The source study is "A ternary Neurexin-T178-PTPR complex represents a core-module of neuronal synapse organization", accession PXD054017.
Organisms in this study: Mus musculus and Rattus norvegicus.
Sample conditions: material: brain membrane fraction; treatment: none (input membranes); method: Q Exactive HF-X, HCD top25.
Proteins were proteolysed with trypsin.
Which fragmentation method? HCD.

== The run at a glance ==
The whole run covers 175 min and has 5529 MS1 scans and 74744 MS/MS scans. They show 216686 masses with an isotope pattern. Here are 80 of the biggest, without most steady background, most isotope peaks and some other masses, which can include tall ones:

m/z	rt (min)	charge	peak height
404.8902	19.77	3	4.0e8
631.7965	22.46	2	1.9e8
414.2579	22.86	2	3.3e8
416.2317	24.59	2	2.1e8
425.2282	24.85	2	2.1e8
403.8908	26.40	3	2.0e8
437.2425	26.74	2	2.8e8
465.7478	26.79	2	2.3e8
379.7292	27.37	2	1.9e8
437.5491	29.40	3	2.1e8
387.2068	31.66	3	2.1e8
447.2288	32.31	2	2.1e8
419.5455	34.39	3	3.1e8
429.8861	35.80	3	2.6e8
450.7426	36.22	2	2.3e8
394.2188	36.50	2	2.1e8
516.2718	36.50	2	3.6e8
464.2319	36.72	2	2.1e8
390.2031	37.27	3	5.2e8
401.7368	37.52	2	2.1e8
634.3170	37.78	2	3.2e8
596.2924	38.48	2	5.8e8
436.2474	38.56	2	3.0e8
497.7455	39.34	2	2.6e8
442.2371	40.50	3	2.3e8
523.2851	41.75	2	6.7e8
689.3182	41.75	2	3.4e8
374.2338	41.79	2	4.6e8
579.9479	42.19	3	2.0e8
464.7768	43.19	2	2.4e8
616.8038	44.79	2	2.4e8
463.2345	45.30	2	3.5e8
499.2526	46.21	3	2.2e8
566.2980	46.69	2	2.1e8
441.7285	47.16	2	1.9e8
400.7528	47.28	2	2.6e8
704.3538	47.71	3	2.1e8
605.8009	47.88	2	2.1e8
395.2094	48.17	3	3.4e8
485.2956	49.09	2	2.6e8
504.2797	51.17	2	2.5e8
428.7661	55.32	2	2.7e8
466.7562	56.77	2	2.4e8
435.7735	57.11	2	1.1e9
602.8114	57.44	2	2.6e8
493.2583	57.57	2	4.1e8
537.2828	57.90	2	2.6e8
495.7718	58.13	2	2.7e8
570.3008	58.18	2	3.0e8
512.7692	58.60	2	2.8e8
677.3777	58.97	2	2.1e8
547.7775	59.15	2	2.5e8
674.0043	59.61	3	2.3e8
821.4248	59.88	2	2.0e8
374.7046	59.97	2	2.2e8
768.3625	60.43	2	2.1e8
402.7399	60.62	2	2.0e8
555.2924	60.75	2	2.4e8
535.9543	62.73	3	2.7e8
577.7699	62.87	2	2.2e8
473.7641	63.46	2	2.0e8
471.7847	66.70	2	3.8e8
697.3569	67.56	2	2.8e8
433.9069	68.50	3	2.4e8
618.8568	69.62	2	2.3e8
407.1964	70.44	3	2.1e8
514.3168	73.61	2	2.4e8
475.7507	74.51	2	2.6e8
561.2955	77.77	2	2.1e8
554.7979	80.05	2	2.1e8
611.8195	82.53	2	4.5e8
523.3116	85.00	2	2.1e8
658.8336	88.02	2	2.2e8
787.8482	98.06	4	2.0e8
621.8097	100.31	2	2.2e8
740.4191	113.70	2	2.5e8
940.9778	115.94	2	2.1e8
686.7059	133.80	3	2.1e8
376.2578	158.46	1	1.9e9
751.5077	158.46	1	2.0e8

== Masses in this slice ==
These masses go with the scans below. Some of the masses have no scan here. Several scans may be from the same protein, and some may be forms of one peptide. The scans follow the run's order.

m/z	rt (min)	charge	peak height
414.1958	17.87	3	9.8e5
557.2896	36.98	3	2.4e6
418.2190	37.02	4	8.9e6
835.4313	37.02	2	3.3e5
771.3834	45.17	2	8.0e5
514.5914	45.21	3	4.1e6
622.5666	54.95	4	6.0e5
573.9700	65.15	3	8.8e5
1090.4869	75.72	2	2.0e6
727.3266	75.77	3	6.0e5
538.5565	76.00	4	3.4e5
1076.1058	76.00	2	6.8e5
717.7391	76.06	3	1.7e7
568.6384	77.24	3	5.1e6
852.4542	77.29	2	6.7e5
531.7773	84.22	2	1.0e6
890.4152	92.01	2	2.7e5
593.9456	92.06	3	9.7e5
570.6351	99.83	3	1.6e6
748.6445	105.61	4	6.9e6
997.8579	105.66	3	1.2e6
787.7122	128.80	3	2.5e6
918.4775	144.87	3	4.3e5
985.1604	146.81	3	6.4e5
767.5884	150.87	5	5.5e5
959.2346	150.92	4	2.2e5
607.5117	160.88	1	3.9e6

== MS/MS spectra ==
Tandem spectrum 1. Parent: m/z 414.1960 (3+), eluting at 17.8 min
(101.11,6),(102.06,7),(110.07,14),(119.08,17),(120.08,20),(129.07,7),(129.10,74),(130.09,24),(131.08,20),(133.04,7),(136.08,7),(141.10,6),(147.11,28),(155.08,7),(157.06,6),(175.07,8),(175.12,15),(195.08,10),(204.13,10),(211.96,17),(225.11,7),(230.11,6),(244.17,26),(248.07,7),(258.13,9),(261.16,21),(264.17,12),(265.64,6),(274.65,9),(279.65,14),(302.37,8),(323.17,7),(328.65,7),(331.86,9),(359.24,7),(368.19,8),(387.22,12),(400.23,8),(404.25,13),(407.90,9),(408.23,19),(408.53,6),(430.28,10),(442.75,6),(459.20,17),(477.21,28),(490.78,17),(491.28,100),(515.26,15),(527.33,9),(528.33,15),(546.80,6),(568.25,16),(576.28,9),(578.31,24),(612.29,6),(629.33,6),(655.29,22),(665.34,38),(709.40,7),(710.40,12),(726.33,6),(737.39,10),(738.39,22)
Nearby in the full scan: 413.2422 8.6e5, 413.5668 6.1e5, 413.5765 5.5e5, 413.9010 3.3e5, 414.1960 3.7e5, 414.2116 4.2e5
Peak annotations: 101.11 immonium K; 120.08 immonium F; 129.10 y1-H2O; 130.09 y1-NH3; 131.08 y3^2; 133.04 immonium C(cam); 147.11 y1; 204.13 y2; 258.13 b4^2; 261.16 y3; 328.65 b6-NH3^2; 400.23 b3; 408.23 y4; 408.53 prec-NH3^3; 515.26 b4; 568.25 y5; 655.29 y6; 726.33 y7
Peptide: RKDDASC(+57.02)FGGK - almost certain
Protein: Splicing regulator ARVCF (Arvcf, P98203)

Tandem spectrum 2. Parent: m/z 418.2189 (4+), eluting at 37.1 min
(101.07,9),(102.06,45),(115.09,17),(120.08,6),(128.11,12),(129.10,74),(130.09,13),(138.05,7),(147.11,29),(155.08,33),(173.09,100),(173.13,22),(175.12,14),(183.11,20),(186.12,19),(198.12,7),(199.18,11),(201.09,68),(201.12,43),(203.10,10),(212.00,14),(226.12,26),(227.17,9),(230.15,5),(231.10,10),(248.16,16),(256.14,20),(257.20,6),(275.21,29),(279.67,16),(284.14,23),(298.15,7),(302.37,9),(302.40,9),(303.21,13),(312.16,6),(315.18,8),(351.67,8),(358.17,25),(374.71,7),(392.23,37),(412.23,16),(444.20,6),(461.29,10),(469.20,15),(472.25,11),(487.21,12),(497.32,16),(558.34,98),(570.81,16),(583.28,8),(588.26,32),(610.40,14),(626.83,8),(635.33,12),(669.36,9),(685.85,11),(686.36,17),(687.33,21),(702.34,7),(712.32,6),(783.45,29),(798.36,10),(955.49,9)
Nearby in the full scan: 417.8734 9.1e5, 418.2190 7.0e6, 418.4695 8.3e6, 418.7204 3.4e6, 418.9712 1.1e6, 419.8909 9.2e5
Peak annotations: 101.07 immonium Q; 102.06 immonium E; 129.10 y1-H2O; 130.09 y1-NH3; 147.11 y1; 173.09 a2; 173.13 int(VT-CO); 183.11 int(VT-H2O); 186.12 int(GK); 198.12 int(PQ-CO); 201.09 b2; 201.12 int(VT); 203.10 int(TE-CO); 226.12 int(PQ); 231.10 int(TE); 256.14 int(PW-CO); 257.20 y2-H2O; 275.21 y2; 279.67 y4^2; 284.14 int(PW); 315.18 int(WK); 358.17 int(GKGD); 392.23 y6^2; 412.23 int(PWK); 444.20 b9^2; 461.29 y3; 558.34 y4; 570.81 y10^2; 626.83 y11-NH3^2; 635.33 y11^2; 685.85 y12^2; 686.36 y12^2 13C; 783.45 y6; 955.49 y8
Peptide: AEVTEGKGDPQPWKK - almost certain
Protein: G protein-regulated inducer of neurite outgrowth 1 (Gprin1, Q3UNH4)

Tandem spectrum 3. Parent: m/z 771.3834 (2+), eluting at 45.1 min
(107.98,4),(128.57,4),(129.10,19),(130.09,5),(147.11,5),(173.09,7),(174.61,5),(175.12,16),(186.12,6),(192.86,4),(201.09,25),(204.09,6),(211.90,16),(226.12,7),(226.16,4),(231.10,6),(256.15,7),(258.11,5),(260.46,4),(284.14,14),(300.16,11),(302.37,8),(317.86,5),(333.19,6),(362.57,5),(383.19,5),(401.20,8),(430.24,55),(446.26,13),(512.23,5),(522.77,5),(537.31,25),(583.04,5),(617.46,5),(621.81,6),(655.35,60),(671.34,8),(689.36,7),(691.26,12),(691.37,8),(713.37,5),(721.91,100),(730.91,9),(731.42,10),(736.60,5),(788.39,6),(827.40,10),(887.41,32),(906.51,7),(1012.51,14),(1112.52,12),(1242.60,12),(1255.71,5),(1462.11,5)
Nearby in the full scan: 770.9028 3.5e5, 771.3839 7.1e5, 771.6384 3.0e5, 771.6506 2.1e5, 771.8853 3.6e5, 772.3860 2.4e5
Against scan 2, the neutral mass is about 128.09 Da lighter. Shared peaks include scan 2's b2 and y1. Shifted by that mass, divided by the ion's charge: that scan's y3 to 333.19 (y2 here), y4 to 430.24 (y3 here), y6 to 655.35 (y5 here), y8 to 827.40 (y7 here), y12^2 to 621.81 (y11^2 here).
Peak annotations: 129.10 y1-H2O; 130.09 y1-NH3; 147.11 y1; 173.09 a2; 186.12 int(GK); 201.09 b2; 226.12 int(PQ); 231.10 int(TE); 256.15 int(PW-CO); 284.14 int(PW); 300.16 b3; 333.19 y2; 383.19 b4-H2O; 401.20 b4; 430.24 y3; 512.23 b5-H2O; 621.81 y11^2; 655.35 y5; 671.34 y12^2; 827.40 y7; 887.41 b9; 1012.51 y9; 1112.52 b11; 1242.60 y11
Peptide: AEVTEGKGDPQPWK - almost certain
Protein: G protein-regulated inducer of neurite outgrowth 1 (Gprin1, Q3UNH4)

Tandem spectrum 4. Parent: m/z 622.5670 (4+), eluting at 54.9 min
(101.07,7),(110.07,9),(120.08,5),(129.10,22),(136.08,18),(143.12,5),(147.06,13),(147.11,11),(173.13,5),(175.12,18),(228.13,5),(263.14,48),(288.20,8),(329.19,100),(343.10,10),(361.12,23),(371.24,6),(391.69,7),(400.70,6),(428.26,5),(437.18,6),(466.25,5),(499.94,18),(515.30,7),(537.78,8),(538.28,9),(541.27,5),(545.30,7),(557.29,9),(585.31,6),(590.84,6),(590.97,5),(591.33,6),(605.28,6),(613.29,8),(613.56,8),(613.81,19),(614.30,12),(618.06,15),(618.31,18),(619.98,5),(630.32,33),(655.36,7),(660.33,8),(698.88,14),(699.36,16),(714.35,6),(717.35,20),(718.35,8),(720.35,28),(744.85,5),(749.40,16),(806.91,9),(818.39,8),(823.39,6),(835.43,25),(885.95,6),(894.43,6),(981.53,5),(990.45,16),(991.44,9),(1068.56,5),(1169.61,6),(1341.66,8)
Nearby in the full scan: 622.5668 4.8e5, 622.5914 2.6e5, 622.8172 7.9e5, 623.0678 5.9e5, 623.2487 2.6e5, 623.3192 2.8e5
Peak annotations: 175.12 y1; 329.19 y3; 371.24 b3; 400.70 b8-H2O^2; 428.26 b4; 466.25 y12^3; 499.94 y13^3; 515.30 b5; 538.28 y14^3; 541.27 y5; 557.29 y15^3; 590.84 y10^2; 590.97 y16^3; 613.29 b6-NH3; 618.06 prec-H2O^4; 618.31 prec-NH3^4; 619.98 y17^3; 630.32 b6; 655.36 y11^2; 698.88 y12^2; 717.35 b7; 718.35 b14^2; 720.35 b20^3; 749.40 y13^2; 806.91 y14^2; 818.39 b8; 835.43 y15^2; 885.95 y16^2; 990.45 b10; 991.44 b10 13C
Peptide: RTLGSDSTGDTSEKELLRPDPGR - almost certain
Protein: Splicing regulator ARVCF (Arvcf, P98203)

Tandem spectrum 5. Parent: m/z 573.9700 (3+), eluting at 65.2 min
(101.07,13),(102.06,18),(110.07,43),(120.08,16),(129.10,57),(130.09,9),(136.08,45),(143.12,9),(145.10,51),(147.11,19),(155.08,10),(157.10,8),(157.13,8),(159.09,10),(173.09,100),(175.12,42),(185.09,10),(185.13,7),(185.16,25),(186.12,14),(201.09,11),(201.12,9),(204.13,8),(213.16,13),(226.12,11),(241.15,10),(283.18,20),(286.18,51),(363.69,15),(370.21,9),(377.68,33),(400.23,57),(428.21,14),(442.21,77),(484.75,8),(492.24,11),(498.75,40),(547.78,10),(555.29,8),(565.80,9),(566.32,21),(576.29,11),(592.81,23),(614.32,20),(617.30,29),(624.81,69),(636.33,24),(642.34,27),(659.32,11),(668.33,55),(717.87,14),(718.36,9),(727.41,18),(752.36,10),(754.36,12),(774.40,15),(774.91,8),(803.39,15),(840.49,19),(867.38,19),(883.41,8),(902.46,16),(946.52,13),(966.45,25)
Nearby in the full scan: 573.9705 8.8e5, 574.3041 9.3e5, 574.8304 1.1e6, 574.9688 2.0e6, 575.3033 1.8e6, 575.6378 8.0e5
Peak annotations: 102.06 immonium E; 145.10 a2; 155.08 b2-H2O; 173.09 b2; 175.12 y1; 283.18 int(PGK); 286.18 b3; 370.21 int(SPGK); 492.24 y4; 547.78 y9^2; 576.29 y10^2; 592.81 y11-CH4SO^2; 624.81 y11^2; 636.33 y12-CH4SO^2; 659.32 y12-H2O^2; 668.33 y12^2; 717.87 y13^2; 718.36 y13^2 13C; 752.36 y6; 774.40 y14^2; 774.91 y14^2 13C; 803.39 y7-CH4SO; 867.38 y7; 902.46 y8-CH4SO; 966.45 y8
Peptide: TALVSPGKVDLM(+15.99)TSER - almost certain
Protein: G protein-regulated inducer of neurite outgrowth 1 (Gprin1, Q3UNH4)

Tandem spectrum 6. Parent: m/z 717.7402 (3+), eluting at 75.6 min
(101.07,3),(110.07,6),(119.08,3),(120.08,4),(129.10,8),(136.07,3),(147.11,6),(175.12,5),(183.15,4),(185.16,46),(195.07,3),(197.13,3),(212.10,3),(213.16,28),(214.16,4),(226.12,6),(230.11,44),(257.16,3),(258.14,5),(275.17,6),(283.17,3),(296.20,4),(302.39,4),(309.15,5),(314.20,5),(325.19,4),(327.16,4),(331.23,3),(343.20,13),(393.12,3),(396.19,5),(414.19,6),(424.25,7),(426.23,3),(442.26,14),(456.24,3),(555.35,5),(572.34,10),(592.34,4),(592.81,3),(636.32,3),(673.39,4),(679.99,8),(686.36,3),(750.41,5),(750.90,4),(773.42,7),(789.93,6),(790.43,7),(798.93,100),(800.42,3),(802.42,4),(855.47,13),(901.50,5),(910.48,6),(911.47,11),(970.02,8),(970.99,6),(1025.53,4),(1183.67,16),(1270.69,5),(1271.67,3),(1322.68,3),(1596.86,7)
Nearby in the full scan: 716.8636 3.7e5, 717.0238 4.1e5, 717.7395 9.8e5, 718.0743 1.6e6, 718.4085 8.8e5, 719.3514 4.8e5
Peak annotations: 101.07 immonium Q; 129.10 y1-H2O; 147.11 y1; 185.16 a2; 212.10 int(TQ-H2O); 213.16 b2; 226.12 int(PGA); 230.11 int(TQ); 257.16 y2-H2O; 258.14 y2-NH3; 275.17 y2; 283.17 int(PGK); 296.20 b3-H2O; 314.20 b3; 325.19 int(ITQ-H2O); 327.16 int(PGAT); 343.20 int(ITQ); 414.19 int(PGATS); 424.25 b4-H2O; 426.23 int(PSLQ); 442.26 b4; 555.35 b5; 572.34 y5; 592.34 y11^2; 673.39 y6; 686.36 y13^2; 750.41 y15^2; 750.90 y15^2 13C; 789.93 y16-H2O^2; 790.43 b16^2; 798.93 y16^2; 802.42 y7; 855.47 y17^2; 901.50 y8; 910.48 y18-H2O^2; 970.02 y19^2; 1183.67 y11; 1270.69 y12; 1596.86 y16
Peptide: VITQIPGATSPGKVETPSLQK - almost certain
Protein: G protein-regulated inducer of neurite outgrowth 1 (Gprin1, Q3UNH4)

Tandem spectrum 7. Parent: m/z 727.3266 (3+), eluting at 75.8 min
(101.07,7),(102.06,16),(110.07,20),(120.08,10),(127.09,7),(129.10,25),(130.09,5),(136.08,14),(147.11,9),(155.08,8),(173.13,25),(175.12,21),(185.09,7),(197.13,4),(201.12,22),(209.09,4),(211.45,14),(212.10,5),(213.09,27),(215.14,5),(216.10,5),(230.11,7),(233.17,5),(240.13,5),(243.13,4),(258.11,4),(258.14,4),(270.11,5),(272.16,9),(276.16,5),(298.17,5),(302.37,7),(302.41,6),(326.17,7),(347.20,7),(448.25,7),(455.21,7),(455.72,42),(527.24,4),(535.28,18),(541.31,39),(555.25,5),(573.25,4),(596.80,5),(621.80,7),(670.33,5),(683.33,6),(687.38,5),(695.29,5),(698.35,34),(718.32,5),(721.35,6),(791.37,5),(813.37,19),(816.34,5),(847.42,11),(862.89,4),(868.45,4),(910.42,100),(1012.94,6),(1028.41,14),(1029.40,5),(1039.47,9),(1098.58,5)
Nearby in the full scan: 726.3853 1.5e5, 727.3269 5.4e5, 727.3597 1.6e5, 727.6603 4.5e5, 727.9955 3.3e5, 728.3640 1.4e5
Peak annotations: 102.06 immonium E; 127.09 int(GP-CO); 136.08 immonium Y; 155.08 int(GP); 173.13 a2; 175.12 y1; 185.09 int(PD-CO); 201.12 b2; 212.10 int(GGP); 213.09 int(PD); 215.14 int(LE-CO); 243.13 int(LE); 258.11 int(AAD); 270.11 int(GPD); 272.16 b3; 326.17 int(PDL); 347.20 y3; 448.25 y4; 455.21 int(PDLE); 455.72 y8^2; 535.28 y5; 573.25 b6; 698.35 y6; 813.37 y7; 816.34 b9; 910.42 y8; 1028.41 b11; 1039.47 y9
Peptide: SLAADDEGGPDLEPDYSTATR - almost certain
Protein: Splicing regulator ARVCF (Arvcf, P98203)

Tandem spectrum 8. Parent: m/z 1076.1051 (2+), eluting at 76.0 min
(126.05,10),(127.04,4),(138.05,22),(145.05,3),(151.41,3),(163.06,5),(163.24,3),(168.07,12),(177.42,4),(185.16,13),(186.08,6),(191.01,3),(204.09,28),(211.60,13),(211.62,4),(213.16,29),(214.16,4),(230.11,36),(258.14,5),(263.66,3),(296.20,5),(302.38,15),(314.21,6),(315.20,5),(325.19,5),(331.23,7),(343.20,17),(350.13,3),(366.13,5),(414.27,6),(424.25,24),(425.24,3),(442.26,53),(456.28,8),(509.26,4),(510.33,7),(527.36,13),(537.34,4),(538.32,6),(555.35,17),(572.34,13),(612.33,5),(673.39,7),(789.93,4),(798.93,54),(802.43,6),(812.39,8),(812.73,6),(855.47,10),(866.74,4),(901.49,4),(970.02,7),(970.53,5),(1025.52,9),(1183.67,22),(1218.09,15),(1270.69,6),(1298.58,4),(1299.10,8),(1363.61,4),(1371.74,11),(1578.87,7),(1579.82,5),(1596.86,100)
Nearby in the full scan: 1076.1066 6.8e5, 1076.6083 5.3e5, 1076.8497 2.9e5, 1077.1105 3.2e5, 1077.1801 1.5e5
The same neutral mass as scan 6, in a different charge state and at about the same time. Recurring here: that scan's y7, y8, y11, y12, y16, y16^2, y17^2 and y19^2.
Peak annotations: 185.16 a2; 213.16 b2; 230.11 int(TQ); 258.14 y2-NH3; 296.20 b3-H2O; 314.21 b3; 325.19 int(ITQ-H2O); 343.20 int(ITQ); 414.27 a4; 424.25 b4-H2O; 425.24 b4-NH3; 442.26 b4; 456.28 int(ITQI); 527.36 a5; 537.34 b5-H2O; 538.32 b5-NH3; 555.35 b5; 572.34 y5; 612.33 int(PGKVET); 673.39 y6; 789.93 y16-H2O^2; 798.93 y16^2; 802.43 y7; 855.47 y17^2; 901.49 y8; 970.02 y19^2; 970.53 y19^2 13C; 1183.67 y11; 1270.69 y12; 1371.74 y13; 1578.87 y16-H2O; 1596.86 y16
Peptide: VITQIPGATSPGKVETPSLQK - almost certain
Protein: G protein-regulated inducer of neurite outgrowth 1 (Gprin1, Q3UNH4)

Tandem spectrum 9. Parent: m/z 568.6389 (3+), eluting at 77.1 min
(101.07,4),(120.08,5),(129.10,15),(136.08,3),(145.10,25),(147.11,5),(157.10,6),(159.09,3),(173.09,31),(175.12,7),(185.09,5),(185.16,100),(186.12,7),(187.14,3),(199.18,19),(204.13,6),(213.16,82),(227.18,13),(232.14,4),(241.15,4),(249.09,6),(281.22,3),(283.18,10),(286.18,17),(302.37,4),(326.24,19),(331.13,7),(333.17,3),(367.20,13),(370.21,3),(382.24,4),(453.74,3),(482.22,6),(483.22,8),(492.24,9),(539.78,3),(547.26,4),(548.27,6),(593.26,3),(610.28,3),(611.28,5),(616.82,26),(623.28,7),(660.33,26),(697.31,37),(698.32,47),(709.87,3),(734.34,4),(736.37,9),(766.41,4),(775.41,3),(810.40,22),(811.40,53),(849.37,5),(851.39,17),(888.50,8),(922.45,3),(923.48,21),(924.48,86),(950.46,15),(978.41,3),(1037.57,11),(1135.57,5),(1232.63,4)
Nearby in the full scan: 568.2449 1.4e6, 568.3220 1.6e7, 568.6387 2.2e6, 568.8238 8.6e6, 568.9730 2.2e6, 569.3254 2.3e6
Compared with scan 5, the neutral mass is about 15.99 Da lighter. Shared peaks include that scan's b2, b3, y1 and y4. Moved by the same mass, divided by the ion's charge: scan 5's y6 to 736.37, y7 to 851.39, y8 to 950.46, y9^2 to 539.78, y11^2 to 616.82.
Peak annotations: 145.10 a2; 173.09 b2; 175.12 y1; 283.18 int(PGK); 286.18 b3; 370.21 int(SPGK); 382.24 int(PGKV); 492.24 y4; 539.78 y9^2; 616.82 y11^2; 623.28 y5; 660.33 y12^2; 709.87 y13^2; 736.37 y6; 766.41 y14^2; 851.39 y7; 950.46 y8; 1135.57 y10; 1232.63 y11
Peptide: TALVSPGKVDLMTSER - almost certain
Protein: G protein-regulated inducer of neurite outgrowth 1 (Gprin1, Q3UNH4)

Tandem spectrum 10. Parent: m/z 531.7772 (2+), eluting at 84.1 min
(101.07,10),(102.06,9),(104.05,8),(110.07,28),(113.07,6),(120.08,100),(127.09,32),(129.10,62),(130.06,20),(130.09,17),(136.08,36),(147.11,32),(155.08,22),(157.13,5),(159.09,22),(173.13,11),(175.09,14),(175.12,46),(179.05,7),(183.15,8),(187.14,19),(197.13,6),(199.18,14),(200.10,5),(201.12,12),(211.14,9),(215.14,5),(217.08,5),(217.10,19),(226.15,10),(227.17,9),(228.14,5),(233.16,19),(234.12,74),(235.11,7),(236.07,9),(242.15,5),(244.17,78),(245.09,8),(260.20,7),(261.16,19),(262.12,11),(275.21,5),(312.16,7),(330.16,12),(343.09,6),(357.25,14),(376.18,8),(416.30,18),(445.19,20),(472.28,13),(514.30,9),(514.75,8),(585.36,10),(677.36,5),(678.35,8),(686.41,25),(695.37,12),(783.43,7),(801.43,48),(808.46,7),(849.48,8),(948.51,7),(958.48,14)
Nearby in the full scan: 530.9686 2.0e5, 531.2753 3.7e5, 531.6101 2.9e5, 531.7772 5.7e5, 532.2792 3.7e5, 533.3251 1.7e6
Peak annotations: 120.08 immonium F; 129.10 y1-H2O; 130.09 y1-NH3; 147.11 y1; 183.15 int(LP-CO); 187.14 int(TL-CO); 197.13 int(TL-H2O); 211.14 int(LP); 215.14 int(TL); 217.08 int(DT); 226.15 y2-H2O; 234.12 a2; 244.17 y2; 245.09 b2-NH3; 262.12 b2; 312.16 int(DTL-H2O); 330.16 int(DTL); 357.25 y3; 445.19 int(DTLD); 472.28 y4; 585.36 y5; 686.41 y6; 783.43 y7-H2O; 801.43 y7; 948.51 y8
Peptide: NFDTLDLPK - almost certain
Protein: Splicing regulator ARVCF (Arvcf, P98203)

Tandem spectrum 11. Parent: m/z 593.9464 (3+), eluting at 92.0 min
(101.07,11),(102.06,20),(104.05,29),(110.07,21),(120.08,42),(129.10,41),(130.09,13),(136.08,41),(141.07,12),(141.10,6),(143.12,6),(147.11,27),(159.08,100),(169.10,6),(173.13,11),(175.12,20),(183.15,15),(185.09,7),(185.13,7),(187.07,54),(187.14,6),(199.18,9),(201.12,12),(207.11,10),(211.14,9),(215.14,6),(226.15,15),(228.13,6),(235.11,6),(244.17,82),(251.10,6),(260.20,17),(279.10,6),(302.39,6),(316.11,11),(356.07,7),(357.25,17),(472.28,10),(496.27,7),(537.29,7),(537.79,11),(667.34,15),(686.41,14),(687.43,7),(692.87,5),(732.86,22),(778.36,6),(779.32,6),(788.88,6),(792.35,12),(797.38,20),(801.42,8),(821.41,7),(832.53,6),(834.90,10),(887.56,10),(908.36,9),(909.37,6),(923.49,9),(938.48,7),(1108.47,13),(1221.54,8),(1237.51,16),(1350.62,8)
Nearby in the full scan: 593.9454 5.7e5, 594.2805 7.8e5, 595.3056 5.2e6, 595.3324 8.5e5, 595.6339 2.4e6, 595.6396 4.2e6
Against scan 10, this peptide measures about 717.28 Da heavier. The peaks in common include scan 10's y1, y2, y3, y4 and y6.
Peak annotations: 102.06 immonium E; 104.05 immonium M; 120.08 immonium F; 129.10 y1-H2O; 130.09 y1-NH3; 147.11 y1; 159.08 a2; 183.15 int(LP-CO); 187.07 b2; 187.14 int(TL-CO); 211.14 int(LP); 215.14 int(TL); 226.15 y2-H2O; 244.17 y2; 316.11 b3; 357.25 y3; 472.28 y4; 667.34 y11^2; 686.41 y6; 732.86 y12^2; 797.38 y13^2
Peptide: DAEMDRNFDTLDLPK - almost certain
Protein: Splicing regulator ARVCF (Arvcf, P98203)

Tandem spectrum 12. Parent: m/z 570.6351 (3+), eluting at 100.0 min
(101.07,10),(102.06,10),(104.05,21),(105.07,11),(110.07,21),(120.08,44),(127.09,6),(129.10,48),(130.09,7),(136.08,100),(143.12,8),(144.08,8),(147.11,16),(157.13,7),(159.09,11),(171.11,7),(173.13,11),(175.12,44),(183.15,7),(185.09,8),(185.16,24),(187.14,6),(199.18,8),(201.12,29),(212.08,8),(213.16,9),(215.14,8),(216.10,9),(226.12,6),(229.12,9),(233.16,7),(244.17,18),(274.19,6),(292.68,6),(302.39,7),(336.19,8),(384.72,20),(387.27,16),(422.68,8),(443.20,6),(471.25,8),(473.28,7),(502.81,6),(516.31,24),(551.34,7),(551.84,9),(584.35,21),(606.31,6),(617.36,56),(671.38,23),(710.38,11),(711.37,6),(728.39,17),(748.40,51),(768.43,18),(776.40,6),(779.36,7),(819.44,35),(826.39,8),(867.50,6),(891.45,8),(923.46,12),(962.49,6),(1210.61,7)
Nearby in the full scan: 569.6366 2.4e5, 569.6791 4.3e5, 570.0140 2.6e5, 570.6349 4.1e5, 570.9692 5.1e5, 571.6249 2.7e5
Peak annotations: 102.06 immonium E; 104.05 immonium M; 136.08 immonium Y; 143.12 int(IG-CO); 171.11 int(IG); 175.12 y1; 185.16 int(LV-CO); 201.12 int(DL-CO); 213.16 int(LV); 226.12 b2-NH3; 229.12 int(DL); 274.19 y2; 292.68 b5^2; 387.27 y3; 471.25 b4; 516.31 y4; 617.36 y5; 710.38 b7-H2O; 711.37 b7-NH3; 728.39 b7; 748.40 y6; 819.44 y7; 891.45 b8; 962.49 b9
Peptide: NKDLIGSYAMTELVR - almost certain
Protein: Splicing regulator ARVCF (Arvcf, P98203)

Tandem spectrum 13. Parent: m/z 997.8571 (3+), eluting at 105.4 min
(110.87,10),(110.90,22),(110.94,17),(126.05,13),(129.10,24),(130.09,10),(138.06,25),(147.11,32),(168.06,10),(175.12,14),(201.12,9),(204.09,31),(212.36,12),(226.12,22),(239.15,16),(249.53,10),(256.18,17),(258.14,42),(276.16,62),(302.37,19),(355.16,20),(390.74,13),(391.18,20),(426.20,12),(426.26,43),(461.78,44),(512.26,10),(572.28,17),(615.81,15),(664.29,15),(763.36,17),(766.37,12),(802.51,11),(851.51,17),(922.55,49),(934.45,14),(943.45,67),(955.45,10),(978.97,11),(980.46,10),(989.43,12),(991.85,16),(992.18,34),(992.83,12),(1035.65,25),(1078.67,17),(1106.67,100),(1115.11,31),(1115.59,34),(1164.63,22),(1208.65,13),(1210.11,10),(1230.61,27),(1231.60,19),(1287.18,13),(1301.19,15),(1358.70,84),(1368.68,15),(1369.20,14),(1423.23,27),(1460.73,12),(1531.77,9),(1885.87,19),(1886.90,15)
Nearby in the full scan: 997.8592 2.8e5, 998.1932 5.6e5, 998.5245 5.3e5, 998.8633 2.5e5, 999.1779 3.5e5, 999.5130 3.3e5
Peak annotations: 129.10 y1-H2O; 130.09 y1-NH3; 147.11 y1; 226.12 int(PQ); 239.15 b2-NH3; 256.18 b2; 258.14 y2-H2O; 276.16 y2; 355.16 int(PQE); 390.74 b8^2; 391.18 y3; 426.20 int(APQE); 426.26 b9^2; 461.78 b10^2; 615.81 y10^2; 664.29 y5; 763.36 y6; 766.37 y13^2; 851.51 b9; 922.55 b10; 934.45 y16-H2O^2; 943.45 y16^2; 978.97 y17^2; 991.85 prec-H2O^3; 992.18 prec-NH3^3; 1078.67 a12; 1106.67 b12; 1115.11 b22^2; 1164.63 b23^2; 1230.61 y10; 1231.60 y10 13C; 1301.19 b25^2; 1358.70 b26^2; 1368.68 y26^2; 1369.20 y26^2 13C; 1423.23 b27^2; 1885.87 y16; 1886.90 y16 13C
Peptide: VRPGSVLAAALAPQEATEPVRDVSWDEK - almost certain
Protein: G protein-regulated inducer of neurite outgrowth 1 (Gprin1, Q3UNH4)

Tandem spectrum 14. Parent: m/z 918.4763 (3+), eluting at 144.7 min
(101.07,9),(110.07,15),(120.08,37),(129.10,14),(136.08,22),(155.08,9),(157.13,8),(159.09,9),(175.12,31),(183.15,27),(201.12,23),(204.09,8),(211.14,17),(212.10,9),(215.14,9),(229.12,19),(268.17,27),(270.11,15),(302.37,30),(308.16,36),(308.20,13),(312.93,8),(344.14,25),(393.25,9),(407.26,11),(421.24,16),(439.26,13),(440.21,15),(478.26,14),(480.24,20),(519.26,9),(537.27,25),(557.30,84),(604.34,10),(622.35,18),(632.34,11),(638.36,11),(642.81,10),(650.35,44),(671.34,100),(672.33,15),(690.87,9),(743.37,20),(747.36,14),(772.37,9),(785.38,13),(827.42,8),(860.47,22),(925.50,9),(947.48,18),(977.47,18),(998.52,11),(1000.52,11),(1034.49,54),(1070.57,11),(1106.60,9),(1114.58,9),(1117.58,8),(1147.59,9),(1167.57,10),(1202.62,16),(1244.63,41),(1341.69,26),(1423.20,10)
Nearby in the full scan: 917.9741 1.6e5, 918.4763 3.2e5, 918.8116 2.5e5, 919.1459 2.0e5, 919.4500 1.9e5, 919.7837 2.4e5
Peak annotations: 101.07 immonium Q; 120.08 immonium F; 155.08 int(GP); 175.12 y1; 183.15 int(PL-CO); 201.12 int(LD-CO); 211.14 int(PL); 212.10 int(GGP); 229.12 int(LD); 268.17 int(PLG); 270.11 int(GPD); 308.16 b3; 308.20 int(PPL); 393.25 a4; 421.24 b4; 439.26 int(PLLD); 478.26 b5; 480.24 y9-H2O^2; 537.27 int(PLGPDG); 557.30 y5; 671.34 y13^2; 672.33 y6; 743.37 y7; 747.36 b8; 860.47 b9; 947.48 y19^2; 977.47 y9; 1034.49 y10; 1070.57 b11; 1147.59 y11; 1244.63 y12; 1341.69 y13
Peptide: (-17.03)-QVPLGPDGLPLLDGGPPLGSFADGPLDR - almost certain
Protein: Splicing regulator ARVCF (Arvcf, P98203)

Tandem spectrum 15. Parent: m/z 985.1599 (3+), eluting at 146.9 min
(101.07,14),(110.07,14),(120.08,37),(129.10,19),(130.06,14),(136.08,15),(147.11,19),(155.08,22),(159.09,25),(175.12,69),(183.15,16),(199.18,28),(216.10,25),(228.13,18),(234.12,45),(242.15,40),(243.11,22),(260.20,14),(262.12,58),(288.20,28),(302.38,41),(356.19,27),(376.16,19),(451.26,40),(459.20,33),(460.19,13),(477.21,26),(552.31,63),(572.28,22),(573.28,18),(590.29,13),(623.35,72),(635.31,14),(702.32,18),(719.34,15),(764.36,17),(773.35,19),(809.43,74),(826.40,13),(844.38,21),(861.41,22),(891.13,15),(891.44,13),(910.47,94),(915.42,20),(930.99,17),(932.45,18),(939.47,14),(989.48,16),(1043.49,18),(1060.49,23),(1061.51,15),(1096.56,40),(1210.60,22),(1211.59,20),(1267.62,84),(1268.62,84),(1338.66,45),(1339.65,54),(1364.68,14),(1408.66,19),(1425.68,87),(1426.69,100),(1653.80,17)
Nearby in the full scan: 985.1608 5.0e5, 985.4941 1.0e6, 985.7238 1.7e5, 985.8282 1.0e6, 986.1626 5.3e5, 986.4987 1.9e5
Peak annotations: 101.07 immonium Q; 120.08 immonium F; 136.08 immonium Y; 159.09 immonium W; 175.12 y1; 216.10 int(NT); 228.13 int(NL); 234.12 a2; 242.15 int(LQ); 243.11 int(QN); 262.12 b2; 288.20 y2; 356.19 int(LQN); 376.16 b3; 451.26 y3; 459.20 b4-H2O; 460.19 b4-H2O 13C; 477.21 b4; 552.31 y4; 572.28 b5-H2O; 573.28 b5-NH3; 590.29 b5; 623.35 y5; 702.32 b6-NH3; 719.34 b6; 773.35 b7-NH3; 809.43 y6; 844.38 b8-NH3; 861.41 b8; 910.47 y7; 915.42 b9-NH3; 932.45 b9; 989.48 b10; 1043.49 b11-NH3; 1060.49 b11; 1061.51 b11 13C; 1096.56 y8; 1210.60 y9; 1211.59 y9 13C; 1267.62 y10; 1268.62 y10 13C; 1338.66 y11; 1339.65 y11 13C; 1408.66 y12-NH3; 1425.68 y12; 1426.69 y12 13C
Peptide: NFNTLEAAAGALQNLSAGNWTWATYIR - almost certain
Protein: Splicing regulator ARVCF (Arvcf, P98203)

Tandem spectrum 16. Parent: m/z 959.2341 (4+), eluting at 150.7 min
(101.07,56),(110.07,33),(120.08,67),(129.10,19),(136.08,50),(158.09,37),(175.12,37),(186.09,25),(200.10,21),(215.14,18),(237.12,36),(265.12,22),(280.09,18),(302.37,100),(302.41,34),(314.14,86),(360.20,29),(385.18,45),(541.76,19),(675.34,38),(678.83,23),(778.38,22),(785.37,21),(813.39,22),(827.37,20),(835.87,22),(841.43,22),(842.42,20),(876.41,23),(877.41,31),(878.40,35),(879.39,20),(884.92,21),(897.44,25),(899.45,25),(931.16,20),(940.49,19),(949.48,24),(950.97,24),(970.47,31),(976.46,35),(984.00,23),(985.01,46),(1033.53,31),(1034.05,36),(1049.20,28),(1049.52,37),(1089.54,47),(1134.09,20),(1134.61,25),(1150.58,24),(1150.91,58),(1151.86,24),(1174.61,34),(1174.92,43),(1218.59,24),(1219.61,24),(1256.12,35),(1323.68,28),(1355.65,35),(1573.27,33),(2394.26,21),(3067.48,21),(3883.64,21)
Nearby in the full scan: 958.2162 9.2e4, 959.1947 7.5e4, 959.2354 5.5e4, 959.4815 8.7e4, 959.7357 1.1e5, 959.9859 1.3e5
Peak annotations: 101.07 immonium Q; 110.07 immonium H; 158.09 a2; 175.12 y1; 186.09 b2; 314.14 b3; 360.20 y3; 385.18 b4; 541.76 b11^2; 675.34 y6; 785.37 y14^2; 842.42 y15^2; 876.41 b17-NH3^2; 877.41 y8; 878.40 y8 13C; 879.39 y8 13C2; 884.92 b17^2; 976.46 y9; 984.00 y18^2; 1033.53 y19^2; 1034.05 y19^2 13C; 1089.54 y10; 1150.58 y32^3; 1150.91 y32^3 13C; 1174.61 b23-H2O^2; 1218.59 y11; 1219.61 y11 13C; 1355.65 y12
Peptide: NAQAPAHPSAHLEEDTVVAVLNTIHEIVSDSLDNAR - highly likely
Protein: Splicing regulator ARVCF (Arvcf, P98203)

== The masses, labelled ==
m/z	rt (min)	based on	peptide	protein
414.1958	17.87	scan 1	RKDDASC(+57.02)FGGK	Arvcf
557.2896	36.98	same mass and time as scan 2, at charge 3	AEVTEGKGDPQPWKK	Gprin1
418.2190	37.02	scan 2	AEVTEGKGDPQPWKK	Gprin1
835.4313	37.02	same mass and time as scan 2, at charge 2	AEVTEGKGDPQPWKK	Gprin1
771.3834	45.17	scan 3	AEVTEGKGDPQPWK	Gprin1
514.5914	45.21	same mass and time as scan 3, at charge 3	AEVTEGKGDPQPWK	Gprin1
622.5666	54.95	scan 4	RTLGSDSTGDTSEKELLRPDPGR	Arvcf
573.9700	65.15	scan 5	TALVSPGKVDLM(+15.99)TSER	Gprin1
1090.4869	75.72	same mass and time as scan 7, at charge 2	SLAADDEGGPDLEPDYSTATR	Arvcf
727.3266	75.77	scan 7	SLAADDEGGPDLEPDYSTATR	Arvcf
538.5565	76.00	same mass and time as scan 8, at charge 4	VITQIPGATSPGKVETPSLQK	Gprin1
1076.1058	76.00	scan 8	VITQIPGATSPGKVETPSLQK	Gprin1
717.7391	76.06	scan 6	VITQIPGATSPGKVETPSLQK	Gprin1
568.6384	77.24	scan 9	TALVSPGKVDLMTSER	Gprin1
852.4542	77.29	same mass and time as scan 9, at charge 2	TALVSPGKVDLMTSER	Gprin1
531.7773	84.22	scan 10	NFDTLDLPK	Arvcf
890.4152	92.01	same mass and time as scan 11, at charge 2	DAEMDRNFDTLDLPK	Arvcf
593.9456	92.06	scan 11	DAEMDRNFDTLDLPK	Arvcf
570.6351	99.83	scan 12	NKDLIGSYAMTELVR	Arvcf
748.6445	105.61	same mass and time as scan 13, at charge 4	VRPGSVLAAALAPQEATEPVRDVSWDEK	Gprin1
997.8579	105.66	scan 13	VRPGSVLAAALAPQEATEPVRDVSWDEK	Gprin1
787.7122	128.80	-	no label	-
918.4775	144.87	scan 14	(-17.03)-QVPLGPDGLPLLDGGPPLGSFADGPLDR	Arvcf
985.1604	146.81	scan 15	NFNTLEAAAGALQNLSAGNWTWATYIR	Arvcf
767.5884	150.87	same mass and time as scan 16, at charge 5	NAQAPAHPSAHLEEDTVVAVLNTIHEIVSDSLDNAR	Arvcf
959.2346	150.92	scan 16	NAQAPAHPSAHLEEDTVVAVLNTIHEIVSDSLDNAR	Arvcf
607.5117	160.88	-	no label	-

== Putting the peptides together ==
- Scans 1, 4, 7, 10, 11, 12, 14, 15 and 16: 9 peptides of Splicing regulator ARVCF (Arvcf, P98203). These scans cover residues 139-166, 269-289, 611-621, 634-648, 677-703, 743-757, 761-796 and 910-932 of its 962 residues.
- Scans 2, 3, 5, 6, 8, 9 and 13: 5 peptides of G protein-regulated inducer of neurite outgrowth 1 (Gprin1, Q3UNH4). These scans cover residues 452-466, 515-530, 567-587 and 813-840 of its 932 residues.